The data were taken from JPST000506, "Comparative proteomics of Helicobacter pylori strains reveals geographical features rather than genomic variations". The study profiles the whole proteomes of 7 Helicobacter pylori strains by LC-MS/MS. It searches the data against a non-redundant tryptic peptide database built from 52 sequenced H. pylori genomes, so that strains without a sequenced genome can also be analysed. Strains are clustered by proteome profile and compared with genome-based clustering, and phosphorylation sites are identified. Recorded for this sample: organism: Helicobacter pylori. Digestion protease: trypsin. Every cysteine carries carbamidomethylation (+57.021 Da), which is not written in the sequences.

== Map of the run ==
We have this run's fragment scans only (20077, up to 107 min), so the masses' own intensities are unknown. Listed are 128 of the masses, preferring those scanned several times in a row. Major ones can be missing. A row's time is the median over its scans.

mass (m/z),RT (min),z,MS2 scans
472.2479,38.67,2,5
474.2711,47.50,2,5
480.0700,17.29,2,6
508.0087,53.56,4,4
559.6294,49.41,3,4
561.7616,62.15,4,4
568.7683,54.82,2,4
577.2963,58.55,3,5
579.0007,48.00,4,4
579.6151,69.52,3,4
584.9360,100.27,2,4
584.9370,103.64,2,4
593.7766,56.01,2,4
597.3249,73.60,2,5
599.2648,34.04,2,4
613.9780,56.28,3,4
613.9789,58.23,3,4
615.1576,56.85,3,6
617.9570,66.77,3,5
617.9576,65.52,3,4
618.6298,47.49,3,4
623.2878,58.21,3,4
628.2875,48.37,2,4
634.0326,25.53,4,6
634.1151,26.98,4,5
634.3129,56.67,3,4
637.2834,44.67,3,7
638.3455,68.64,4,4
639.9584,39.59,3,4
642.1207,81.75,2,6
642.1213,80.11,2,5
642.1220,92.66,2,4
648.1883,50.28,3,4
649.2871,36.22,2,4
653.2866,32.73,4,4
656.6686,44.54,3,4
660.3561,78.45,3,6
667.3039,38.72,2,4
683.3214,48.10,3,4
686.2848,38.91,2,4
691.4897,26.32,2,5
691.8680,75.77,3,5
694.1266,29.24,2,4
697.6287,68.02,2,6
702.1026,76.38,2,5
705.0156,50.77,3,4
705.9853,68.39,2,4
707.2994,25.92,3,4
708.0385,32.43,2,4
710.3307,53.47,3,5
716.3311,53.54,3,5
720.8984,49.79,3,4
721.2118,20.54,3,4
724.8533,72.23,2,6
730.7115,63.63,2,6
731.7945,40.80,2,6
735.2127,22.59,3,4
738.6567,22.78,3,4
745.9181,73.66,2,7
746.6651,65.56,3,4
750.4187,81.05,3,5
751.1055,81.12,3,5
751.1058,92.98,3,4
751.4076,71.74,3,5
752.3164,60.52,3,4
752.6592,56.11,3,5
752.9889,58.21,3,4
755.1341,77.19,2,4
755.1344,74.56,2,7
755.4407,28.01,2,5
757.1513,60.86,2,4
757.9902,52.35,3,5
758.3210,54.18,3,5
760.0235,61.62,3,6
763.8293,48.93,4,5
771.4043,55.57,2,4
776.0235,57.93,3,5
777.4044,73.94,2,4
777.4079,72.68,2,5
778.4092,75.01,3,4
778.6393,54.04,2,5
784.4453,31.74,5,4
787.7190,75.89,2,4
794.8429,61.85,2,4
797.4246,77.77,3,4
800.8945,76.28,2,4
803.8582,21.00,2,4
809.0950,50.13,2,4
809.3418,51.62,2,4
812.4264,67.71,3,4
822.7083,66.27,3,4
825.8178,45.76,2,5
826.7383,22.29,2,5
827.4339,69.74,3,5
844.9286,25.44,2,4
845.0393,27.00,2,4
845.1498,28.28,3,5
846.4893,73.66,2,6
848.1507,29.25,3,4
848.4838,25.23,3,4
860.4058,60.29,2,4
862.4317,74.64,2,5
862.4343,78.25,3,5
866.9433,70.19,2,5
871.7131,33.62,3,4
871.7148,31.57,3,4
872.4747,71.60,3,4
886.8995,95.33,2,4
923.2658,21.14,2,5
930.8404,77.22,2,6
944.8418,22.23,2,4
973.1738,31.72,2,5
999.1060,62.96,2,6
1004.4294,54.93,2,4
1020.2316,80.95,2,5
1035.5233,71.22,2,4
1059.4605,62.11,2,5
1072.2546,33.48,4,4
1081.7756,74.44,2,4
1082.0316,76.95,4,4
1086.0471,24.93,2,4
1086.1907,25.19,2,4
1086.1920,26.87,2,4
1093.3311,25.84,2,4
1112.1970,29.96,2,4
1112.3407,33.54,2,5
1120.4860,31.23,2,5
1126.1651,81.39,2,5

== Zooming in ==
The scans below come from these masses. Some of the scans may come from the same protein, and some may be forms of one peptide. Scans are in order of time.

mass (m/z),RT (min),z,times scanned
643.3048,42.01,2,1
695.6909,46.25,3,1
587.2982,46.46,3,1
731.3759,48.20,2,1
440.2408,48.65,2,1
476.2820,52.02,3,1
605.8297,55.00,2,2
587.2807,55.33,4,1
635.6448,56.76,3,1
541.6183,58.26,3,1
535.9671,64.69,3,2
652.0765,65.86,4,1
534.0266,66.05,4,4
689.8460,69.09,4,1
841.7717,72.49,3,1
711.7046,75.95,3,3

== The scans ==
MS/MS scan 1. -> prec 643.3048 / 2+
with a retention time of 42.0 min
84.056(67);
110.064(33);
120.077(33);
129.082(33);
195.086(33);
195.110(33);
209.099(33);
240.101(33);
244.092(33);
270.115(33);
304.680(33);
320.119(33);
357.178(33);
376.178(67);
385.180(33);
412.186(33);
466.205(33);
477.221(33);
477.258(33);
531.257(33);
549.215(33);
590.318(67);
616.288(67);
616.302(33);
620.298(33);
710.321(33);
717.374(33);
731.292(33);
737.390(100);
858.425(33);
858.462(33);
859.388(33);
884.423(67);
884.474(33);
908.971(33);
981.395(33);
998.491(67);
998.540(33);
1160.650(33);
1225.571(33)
Call: ASENFFITNDK
Confidence in the match: 0.99
Marked peaks:
mz,ion
376.178,y3+
477.221,y4+
590.318,y5+
737.390,y6+
998.491,y8+

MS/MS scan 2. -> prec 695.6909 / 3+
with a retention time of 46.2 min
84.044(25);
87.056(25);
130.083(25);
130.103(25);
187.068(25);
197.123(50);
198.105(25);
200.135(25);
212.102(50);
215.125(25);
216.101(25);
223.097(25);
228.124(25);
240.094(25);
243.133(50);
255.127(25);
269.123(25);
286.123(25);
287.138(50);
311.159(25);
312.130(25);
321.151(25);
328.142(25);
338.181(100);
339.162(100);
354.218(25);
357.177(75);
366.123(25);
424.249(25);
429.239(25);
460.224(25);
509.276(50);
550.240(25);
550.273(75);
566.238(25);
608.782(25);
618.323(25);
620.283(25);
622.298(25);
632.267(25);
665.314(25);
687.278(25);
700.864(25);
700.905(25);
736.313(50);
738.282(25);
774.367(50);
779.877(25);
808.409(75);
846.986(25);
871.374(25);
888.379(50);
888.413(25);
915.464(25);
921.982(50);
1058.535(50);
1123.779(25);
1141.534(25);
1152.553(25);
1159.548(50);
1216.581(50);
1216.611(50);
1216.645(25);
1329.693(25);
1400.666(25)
Call: ELNLGGTAIGTGINSHPDYR
Confidence in the match: 0.99
Marked peaks:
mz,ion
84.044,E-H2O immonium
87.056,N immonium
243.133,b2+
321.151,y2-NH3+
338.181,y2+
339.162,b3-H2O+
357.177,b3+
509.276,b5-H2O+
550.273,y4+
608.782,y11++
774.367,y6+
779.877,y15++
808.409,y16++
871.374,y7-NH3+
888.379,y7+
1141.534,y10-H2O+
1159.548,y10+
1216.581,y11+
1400.666,y13+

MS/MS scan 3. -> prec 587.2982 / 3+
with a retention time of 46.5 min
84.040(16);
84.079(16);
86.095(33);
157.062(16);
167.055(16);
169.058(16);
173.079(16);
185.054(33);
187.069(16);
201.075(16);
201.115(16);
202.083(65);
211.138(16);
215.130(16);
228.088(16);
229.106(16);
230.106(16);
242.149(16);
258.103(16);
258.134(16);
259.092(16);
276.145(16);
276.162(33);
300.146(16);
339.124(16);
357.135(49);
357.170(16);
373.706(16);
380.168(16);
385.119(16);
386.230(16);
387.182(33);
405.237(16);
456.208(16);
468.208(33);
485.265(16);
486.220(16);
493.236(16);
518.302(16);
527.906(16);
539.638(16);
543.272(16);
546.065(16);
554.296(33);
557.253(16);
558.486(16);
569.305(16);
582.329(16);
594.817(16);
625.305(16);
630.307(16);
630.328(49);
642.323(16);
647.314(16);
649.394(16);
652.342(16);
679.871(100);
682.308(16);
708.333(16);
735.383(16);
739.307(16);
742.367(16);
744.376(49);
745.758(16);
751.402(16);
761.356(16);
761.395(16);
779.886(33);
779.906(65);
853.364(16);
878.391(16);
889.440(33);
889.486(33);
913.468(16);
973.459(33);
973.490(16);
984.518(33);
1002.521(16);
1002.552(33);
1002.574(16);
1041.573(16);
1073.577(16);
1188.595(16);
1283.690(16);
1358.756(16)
Call: SNAEVADALKNELEEK
Confidence in the match: 0.99
Marked peaks:
mz,ion
86.095,L/I immonium
185.054,b2-NH3+
202.083,b2+
387.182,y3-H2O+
486.220,int NELE
594.817,y10++
630.307,y5-NH3+
630.328,y11++
647.314,y5+
679.871,y12++
735.383,y13-H2O++
744.376,y13++
761.356,y6+
779.906,y14++
984.518,y8-H2O+
1002.552,y8+
1073.577,y9+
1188.595,y10+

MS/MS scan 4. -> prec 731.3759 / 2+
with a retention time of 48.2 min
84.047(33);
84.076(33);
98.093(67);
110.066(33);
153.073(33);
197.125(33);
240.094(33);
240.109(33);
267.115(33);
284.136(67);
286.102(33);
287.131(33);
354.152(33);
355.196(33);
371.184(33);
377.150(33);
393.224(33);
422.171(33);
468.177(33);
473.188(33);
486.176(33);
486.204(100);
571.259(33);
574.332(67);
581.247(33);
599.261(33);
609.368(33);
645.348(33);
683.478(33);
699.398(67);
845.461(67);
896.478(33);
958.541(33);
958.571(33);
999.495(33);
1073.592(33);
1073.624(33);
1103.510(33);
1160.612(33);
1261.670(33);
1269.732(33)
Call: EATSDLISAGADAIK
Confidence in the match: 0.90
Marked peaks:
mz,ion
486.176,b5-H2O+
599.261,b6-H2O+
645.348,y7+
845.461,y9+
958.571,y10+
1073.592,y11+
1160.612,y12+
1261.670,y13+

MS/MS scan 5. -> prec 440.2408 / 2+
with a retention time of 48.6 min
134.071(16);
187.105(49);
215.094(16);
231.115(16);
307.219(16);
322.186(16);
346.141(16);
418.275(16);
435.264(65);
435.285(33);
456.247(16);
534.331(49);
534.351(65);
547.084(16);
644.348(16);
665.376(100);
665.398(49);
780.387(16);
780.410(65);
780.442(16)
Call: VDMVIFR
Confidence in the match: 0.99
Marked peaks:
mz,ion
187.105,a2+
231.115,int MV
322.186,y2+
346.141,b3+
435.264,y3+
534.331,y4+
665.376,y5+
780.410,y6+

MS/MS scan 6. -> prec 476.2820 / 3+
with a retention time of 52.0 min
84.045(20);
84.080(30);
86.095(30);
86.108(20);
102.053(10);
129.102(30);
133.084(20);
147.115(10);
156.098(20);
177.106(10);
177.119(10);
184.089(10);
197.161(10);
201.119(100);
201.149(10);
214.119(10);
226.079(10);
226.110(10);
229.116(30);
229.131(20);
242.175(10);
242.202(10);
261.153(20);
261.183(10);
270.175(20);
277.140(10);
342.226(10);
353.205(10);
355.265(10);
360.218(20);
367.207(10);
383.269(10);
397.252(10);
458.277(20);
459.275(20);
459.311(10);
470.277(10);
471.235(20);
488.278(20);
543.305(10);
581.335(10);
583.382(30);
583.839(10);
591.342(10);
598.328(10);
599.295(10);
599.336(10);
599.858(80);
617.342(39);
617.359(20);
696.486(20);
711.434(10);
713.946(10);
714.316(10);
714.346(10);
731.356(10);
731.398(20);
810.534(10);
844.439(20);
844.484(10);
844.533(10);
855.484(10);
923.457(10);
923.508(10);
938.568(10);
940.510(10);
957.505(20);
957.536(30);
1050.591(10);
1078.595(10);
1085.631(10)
Call: DIIKLLNEQVNK
Confidence in the match: 0.99
Marked peaks:
mz,ion
84.080,K-NH3 immonium
86.095,L/I immonium
129.102,y1-H2O+
147.115,y1+
201.119,a2+
229.116,b2+
261.153,y2+
355.265,int IIK
360.218,y3+
397.252,b7-NH3++
470.277,b8++
488.278,y4+
543.305,y9++
583.382,b5+
583.839,b10++
591.342,y10-NH3++
599.858,y10++
714.346,y6-NH3+
731.356,y6+
844.439,y7+
940.510,y8-NH3+
957.536,y8+
1050.591,b9-NH3+
1085.631,y9+

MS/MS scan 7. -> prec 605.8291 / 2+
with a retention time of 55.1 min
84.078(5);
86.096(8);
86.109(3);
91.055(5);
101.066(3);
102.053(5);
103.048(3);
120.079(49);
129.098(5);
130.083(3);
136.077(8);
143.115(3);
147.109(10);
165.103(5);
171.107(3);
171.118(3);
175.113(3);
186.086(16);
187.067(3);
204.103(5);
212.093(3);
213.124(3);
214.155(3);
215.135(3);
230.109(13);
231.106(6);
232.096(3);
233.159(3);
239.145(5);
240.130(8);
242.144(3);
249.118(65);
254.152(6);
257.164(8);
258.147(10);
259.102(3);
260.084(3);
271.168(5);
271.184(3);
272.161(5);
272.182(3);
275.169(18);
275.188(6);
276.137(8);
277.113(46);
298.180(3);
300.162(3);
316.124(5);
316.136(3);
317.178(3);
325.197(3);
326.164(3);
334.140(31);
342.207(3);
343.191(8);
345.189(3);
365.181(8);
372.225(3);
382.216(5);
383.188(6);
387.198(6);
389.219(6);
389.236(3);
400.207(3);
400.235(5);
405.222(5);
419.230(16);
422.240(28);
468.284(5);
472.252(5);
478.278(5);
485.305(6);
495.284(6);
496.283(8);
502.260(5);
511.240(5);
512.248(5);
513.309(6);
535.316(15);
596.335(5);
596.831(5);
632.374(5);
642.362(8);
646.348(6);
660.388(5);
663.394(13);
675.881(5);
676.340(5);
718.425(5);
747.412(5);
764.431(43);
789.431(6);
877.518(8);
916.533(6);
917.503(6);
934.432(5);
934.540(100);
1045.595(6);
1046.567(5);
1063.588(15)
Call: FEGLTQIFQK
Confidence in the match: 0.99
Marked peaks:
mz,ion
86.096,L/I immonium
120.079,F immonium
249.118,a2+
254.152,int GLT-H2O
258.147,y2-NH3+
272.161,int GLT
275.169,y2+
276.137,int FQ
277.113,b2+
316.124,b3-H2O+
334.140,b3+
389.219,int QIF
422.240,y3+
535.316,y4+
596.831,prec-H2O++
646.348,y5-NH3+
663.394,y5+
676.340,b6+
747.412,y6-NH3+
764.431,y6+
877.518,y7+
916.533,y8-H2O+
917.503,y8-NH3+
934.540,y8+
1046.567,y9-NH3+
1063.588,y9+

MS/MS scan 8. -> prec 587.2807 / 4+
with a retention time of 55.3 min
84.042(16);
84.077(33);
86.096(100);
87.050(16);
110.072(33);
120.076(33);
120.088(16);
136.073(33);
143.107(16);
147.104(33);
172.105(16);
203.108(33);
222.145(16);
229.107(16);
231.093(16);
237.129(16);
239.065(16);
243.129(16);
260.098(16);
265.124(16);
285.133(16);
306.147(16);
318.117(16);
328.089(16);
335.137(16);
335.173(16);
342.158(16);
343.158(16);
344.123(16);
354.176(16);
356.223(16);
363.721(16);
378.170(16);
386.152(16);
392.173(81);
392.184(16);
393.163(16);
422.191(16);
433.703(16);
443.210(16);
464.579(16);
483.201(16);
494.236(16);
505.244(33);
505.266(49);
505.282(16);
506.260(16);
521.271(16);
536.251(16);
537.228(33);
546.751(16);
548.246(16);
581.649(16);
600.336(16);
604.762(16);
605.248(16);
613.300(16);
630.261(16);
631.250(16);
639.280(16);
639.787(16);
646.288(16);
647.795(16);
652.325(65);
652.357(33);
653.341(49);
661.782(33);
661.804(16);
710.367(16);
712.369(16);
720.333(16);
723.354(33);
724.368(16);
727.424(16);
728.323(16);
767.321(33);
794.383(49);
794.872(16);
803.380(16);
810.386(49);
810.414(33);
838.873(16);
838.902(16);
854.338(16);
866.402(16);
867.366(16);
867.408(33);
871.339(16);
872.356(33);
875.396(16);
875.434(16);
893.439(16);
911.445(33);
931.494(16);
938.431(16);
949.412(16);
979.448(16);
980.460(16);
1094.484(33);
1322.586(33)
Call: TEDFHHVIDNNLTSAFIGCR
Confidence in the match: 0.99
Marked peaks:
mz,ion
86.096,L/I immonium
110.072,H immonium
231.093,b2+
318.117,y2-NH3+
343.158,int IDN
392.173,y3+
422.191,int FHH
505.244,y4+
604.762,b10++
630.261,b5+
652.325,y5+
661.782,b11++
723.354,y6+
767.321,b6+
803.380,b14-H2O++
810.386,y7+
838.873,b15-H2O++
893.439,y8-H2O+
911.445,y8+
979.448,b8+
980.460,b8+ isotope
1094.484,b9+
1322.586,b11+

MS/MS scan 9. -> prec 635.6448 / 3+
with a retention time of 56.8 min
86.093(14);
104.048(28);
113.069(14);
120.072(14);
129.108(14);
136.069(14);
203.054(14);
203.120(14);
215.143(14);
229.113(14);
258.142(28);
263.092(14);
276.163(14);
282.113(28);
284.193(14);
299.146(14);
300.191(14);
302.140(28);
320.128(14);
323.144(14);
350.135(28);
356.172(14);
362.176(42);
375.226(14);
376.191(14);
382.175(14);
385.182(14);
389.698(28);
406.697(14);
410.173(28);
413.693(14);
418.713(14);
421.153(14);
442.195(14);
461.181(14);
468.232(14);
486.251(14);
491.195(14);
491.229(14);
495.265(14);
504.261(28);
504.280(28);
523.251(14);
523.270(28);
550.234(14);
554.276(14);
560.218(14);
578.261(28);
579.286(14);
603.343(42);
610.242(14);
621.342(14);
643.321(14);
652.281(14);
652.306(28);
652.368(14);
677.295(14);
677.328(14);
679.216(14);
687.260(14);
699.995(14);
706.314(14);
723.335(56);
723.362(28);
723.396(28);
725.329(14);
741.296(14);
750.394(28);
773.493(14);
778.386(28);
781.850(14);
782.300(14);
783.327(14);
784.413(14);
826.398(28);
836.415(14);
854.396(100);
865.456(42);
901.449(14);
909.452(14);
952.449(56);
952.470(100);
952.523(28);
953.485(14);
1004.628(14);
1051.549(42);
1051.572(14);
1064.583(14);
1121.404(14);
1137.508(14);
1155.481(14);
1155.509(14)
Call: SGHQIEAMVSDFVEVEK
Confidence in the match: 0.99
Marked peaks:
mz,ion
258.142,y2-H2O+
350.135,int SDF
362.176,b7++
375.226,y3+
376.191,int FVE
410.173,b4+
468.232,b9-H2O++
486.251,y4-H2O+
504.261,y4+
523.270,b5+
578.261,b11++
603.343,y5+
652.306,b6+
706.314,b7-NH3+
723.335,b7+
750.394,y6+
854.396,b8+
909.452,y16++
952.470,y8+
1051.549,y9+
1137.508,b11-H2O+
1155.509,b11+

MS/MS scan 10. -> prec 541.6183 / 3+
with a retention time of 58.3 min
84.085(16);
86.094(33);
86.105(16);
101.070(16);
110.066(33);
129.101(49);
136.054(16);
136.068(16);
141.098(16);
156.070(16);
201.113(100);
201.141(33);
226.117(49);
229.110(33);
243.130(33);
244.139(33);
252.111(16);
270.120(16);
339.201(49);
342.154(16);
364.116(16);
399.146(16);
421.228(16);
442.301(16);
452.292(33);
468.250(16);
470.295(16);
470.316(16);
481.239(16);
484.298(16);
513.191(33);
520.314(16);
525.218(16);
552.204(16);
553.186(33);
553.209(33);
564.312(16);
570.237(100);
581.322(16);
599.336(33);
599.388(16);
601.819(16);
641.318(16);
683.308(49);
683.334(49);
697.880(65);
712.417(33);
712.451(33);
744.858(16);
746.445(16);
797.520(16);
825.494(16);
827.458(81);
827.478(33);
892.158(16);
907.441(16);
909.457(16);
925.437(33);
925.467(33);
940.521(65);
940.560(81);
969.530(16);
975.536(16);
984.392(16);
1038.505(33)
Call: DILDKIELIGNENH
Confidence in the match: 0.95
Marked peaks:
mz,ion
86.094,L/I immonium
252.111,y2-H2O+
270.120,y2+
342.154,y6++
470.295,int ILDK
553.209,y5-NH3+
570.237,y5+
641.318,y11++
683.308,y6+
697.880,y12++
827.458,b7+
907.441,y8-H2O+
925.437,y8+
940.521,b8+
1038.505,y9+

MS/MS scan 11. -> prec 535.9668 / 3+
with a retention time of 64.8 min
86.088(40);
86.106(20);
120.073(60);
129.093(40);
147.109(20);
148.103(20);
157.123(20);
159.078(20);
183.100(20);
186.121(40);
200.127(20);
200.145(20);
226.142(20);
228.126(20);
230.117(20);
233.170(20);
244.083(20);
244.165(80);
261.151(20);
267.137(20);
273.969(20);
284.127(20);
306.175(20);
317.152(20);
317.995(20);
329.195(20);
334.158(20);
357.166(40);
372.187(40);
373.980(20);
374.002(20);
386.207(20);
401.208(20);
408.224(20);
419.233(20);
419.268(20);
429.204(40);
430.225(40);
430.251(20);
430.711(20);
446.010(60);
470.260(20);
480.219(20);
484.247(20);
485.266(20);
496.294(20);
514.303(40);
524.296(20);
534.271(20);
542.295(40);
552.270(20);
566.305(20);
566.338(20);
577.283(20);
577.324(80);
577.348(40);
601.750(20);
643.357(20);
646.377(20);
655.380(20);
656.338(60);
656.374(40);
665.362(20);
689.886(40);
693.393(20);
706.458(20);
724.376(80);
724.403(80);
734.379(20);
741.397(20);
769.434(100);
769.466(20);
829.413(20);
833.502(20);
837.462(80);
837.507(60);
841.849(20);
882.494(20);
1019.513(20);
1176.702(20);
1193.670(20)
Call: NLGKN[Deamidated]GAILFFWPK
Confidence in the match: 0.85
Marked peaks:
mz,ion
244.165,y2+
372.187,int KN[Deamidated]GA
408.224,int LFF
419.233,y6++
430.251,y3+
577.324,y4+
656.338,b7+
689.886,y12++
724.376,y5+
769.434,b8+
837.462,y6+
882.494,b9+

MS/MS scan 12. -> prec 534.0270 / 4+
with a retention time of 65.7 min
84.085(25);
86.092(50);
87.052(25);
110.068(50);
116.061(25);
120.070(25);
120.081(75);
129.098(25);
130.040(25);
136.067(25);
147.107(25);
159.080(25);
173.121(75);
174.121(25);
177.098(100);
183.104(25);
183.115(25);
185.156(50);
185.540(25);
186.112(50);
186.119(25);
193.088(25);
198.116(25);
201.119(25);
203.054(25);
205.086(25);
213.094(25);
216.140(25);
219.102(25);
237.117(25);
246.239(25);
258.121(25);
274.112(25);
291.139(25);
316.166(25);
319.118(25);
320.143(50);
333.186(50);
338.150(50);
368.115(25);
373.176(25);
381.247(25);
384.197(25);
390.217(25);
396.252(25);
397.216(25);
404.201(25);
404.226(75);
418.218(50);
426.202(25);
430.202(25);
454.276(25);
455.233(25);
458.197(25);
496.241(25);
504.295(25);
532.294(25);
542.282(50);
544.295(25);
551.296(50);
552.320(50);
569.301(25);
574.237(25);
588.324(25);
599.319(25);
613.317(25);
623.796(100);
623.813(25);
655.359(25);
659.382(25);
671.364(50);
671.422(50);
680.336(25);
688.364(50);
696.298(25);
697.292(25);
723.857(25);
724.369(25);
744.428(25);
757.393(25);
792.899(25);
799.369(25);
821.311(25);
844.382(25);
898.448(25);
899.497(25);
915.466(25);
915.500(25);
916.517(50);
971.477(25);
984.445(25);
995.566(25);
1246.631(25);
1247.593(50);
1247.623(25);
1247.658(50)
Call: GFNVIGVSIDSEQVHFAWK
Confidence in the match: 0.99
Marked peaks:
mz,ion
120.081,F immonium
316.166,y2-NH3+
333.186,y2+
404.226,y3+
551.296,y4+
588.324,b6+
623.796,y10++
680.336,y11++
688.364,y5+
723.857,y12++
757.393,b8-NH3+
792.899,y14-H2O++
898.448,y7-NH3+
915.500,y7+

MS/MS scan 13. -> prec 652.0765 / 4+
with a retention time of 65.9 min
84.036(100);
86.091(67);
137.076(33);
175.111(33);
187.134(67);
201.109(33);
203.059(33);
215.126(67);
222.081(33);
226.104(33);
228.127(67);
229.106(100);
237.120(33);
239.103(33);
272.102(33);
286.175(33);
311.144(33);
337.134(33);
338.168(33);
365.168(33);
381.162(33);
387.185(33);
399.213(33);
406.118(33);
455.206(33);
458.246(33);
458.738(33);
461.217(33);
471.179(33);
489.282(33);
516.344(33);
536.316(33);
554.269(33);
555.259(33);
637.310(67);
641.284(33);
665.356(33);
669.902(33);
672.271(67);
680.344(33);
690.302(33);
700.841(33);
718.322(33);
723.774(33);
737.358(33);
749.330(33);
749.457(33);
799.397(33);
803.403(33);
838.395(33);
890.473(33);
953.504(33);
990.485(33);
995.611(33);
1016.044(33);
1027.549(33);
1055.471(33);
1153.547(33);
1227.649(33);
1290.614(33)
Call: TLADSSDILNIATHVSETTM[Oxidation]NLDK
Confidence in the match: 0.90
Marked peaks:
mz,ion
286.175,b3+
690.302,b7+
737.358,y6+
838.395,y7+
990.485,y9-CH4SO+
1153.547,y10+
1290.614,y11+

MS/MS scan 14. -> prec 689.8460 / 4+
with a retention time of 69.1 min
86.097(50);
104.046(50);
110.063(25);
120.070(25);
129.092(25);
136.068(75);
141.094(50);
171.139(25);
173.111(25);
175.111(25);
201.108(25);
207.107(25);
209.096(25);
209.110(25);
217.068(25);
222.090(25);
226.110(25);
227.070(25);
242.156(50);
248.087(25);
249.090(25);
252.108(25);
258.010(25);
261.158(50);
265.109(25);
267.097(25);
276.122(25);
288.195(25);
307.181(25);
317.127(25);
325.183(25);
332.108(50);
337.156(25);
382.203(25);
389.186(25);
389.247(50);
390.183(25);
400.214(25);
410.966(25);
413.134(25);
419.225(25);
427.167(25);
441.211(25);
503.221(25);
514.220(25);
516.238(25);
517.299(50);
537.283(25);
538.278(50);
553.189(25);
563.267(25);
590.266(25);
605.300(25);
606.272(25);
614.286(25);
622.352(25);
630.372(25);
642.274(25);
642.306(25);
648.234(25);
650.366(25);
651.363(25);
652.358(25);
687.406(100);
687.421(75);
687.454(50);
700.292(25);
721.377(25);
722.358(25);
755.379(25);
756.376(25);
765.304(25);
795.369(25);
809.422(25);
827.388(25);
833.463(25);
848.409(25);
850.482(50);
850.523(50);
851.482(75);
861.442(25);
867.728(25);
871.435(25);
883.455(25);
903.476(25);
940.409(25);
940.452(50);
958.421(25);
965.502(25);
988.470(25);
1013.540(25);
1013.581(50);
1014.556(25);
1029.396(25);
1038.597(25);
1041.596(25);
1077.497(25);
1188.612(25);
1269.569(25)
Call: IEHDFIGQMEISDEVYYGIQTLR
Confidence in the match: 0.90
Marked peaks:
mz,ion
86.097,L/I immonium
307.181,y5-NH3++
389.247,y3+
517.299,y4+
687.421,y6+
722.358,y12++
755.379,b6+
833.463,y7-NH3+
850.482,y7+
940.452,b8+
1013.540,y8+

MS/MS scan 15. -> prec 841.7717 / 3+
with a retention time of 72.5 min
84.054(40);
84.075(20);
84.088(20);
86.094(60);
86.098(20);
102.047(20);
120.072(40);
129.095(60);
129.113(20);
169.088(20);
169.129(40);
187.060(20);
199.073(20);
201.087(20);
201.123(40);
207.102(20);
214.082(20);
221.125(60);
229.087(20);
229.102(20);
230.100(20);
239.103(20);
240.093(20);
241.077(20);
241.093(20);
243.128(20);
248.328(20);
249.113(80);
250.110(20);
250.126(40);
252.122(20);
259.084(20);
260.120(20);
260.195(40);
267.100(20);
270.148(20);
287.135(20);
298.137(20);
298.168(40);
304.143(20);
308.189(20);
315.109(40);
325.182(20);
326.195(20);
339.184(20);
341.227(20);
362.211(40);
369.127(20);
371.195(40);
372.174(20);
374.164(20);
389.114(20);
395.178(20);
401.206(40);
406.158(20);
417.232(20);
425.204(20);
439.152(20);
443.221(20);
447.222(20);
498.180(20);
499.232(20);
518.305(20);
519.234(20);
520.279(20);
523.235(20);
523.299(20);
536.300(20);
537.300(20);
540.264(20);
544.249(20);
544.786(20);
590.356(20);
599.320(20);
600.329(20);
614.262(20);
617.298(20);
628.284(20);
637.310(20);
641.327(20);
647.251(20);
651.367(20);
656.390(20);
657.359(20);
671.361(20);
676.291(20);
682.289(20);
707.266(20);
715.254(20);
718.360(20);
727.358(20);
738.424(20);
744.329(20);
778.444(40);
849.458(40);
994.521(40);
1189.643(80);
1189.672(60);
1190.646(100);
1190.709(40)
Call: AELSSQQFQGEVQELAIEEFLK
Confidence in the match: 0.90
Marked peaks:
mz,ion
86.098,L/I immonium
201.087,b2+
260.195,y2+
401.206,b4+
518.305,y4-H2O+
536.300,y4+
537.300,y9-H2O++
778.444,y6+
849.458,y7+

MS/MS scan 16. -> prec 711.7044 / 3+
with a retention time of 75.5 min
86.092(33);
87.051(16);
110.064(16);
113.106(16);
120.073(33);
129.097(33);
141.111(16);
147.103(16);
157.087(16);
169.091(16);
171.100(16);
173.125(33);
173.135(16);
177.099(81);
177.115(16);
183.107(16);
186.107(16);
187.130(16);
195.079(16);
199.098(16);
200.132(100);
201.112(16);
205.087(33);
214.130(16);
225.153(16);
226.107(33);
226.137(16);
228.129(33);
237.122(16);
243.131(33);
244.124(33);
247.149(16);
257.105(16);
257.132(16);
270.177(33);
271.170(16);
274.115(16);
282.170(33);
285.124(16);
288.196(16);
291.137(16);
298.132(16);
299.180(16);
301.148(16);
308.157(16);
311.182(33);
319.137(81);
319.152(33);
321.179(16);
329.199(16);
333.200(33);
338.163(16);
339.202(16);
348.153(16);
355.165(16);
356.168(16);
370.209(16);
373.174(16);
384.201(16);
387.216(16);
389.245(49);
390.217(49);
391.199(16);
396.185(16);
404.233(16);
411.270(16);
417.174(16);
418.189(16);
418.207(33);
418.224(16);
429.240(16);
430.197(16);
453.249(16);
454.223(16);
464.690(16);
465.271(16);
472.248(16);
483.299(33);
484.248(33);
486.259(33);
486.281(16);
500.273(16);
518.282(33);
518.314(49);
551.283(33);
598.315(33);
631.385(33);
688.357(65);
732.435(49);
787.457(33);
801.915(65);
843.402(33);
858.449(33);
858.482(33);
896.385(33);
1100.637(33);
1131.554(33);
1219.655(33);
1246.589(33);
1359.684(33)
Call: GFNVIGVSIDSEQVHFAWK
Confidence in the match: 0.90
Marked peaks:
mz,ion
319.137,b3+
390.217,a4+
404.233,y3+
418.207,b4+
688.357,y5+
801.915,y14++
858.449,y15++
1131.554,y9+
1246.589,y10+
1359.684,y11+

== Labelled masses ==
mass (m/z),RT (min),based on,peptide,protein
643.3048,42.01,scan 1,ASENFFITNDK,aspA
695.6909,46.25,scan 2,ELNLGGTAIGTGINSHPDYR,aspA
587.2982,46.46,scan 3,SNAEVADALKNELEEK,3-oxoacyl-[acyl-carrier-protein] reductase (A0A2Z2P3V0)
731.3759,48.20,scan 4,EATSDLISAGADAIK,guaB
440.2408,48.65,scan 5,VDMVIFR,icd
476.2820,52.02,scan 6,DIIKLLNEQVNK,ftnA
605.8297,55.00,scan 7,FEGLTQIFQK,ftnA
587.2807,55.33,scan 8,TEDFHHVIDNNLTSAFIGCR,3-oxoacyl-[acyl-carrier-protein] reductase (A0A2Z2P3V0)
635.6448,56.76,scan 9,SGHQIEAMVSDFVEVEK,Chemotaxis protein (A0AAE5U7Q5)
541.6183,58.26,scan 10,DILDKIELIGNENH,ftnA
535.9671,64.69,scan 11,NLGKN[Deamidated]GAILFFWPK,a variant or close relative of ahpC
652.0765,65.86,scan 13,TLADSSDILNIATHVSETTM[Oxidation]NLDK,a variant or close relative of Chemotaxis protein (A0AAE5U7Q5)
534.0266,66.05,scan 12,GFNVIGVSIDSEQVHFAWK,ahpC
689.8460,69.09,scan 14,IEHDFIGQMEISDEVYYGIQTLR,aspA
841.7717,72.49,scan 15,AELSSQQFQGEVQELAIEEFLK,DUF2130 domain-containing protein (A0A7K1P1I7)
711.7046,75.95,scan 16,GFNVIGVSIDSEQVHFAWK,ahpC

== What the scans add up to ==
- Scans 1, 2 and 14: 3 peptides of Aspartate ammonia-lyase (aspA, P56149). These scans cover residues 3-36 and 222-241 of its 468 residues.
- Scans 3 and 8: 2 peptides of 3-oxoacyl-[acyl-carrier-protein] reductase (A0A2Z2P3V0). These scans cover residues 38-53 and 104-123 of its 247 residues.
- Scans 6, 7 and 10: 3 peptides of Bacterial non-heme ferritin (ftnA, P52093). These scans cover residues 5-16, 80-89 and 136-149 of its 167 residues.
- Scans 9 and 13: 2 peptides of Chemotaxis protein (BB406_02945, A0AAE5U7Q5) or of its close relatives.
- Scans 11, 12 and 16: 2 peptides of Alkyl hydroperoxide reductase C (ahpC, P56876) or of its close relatives.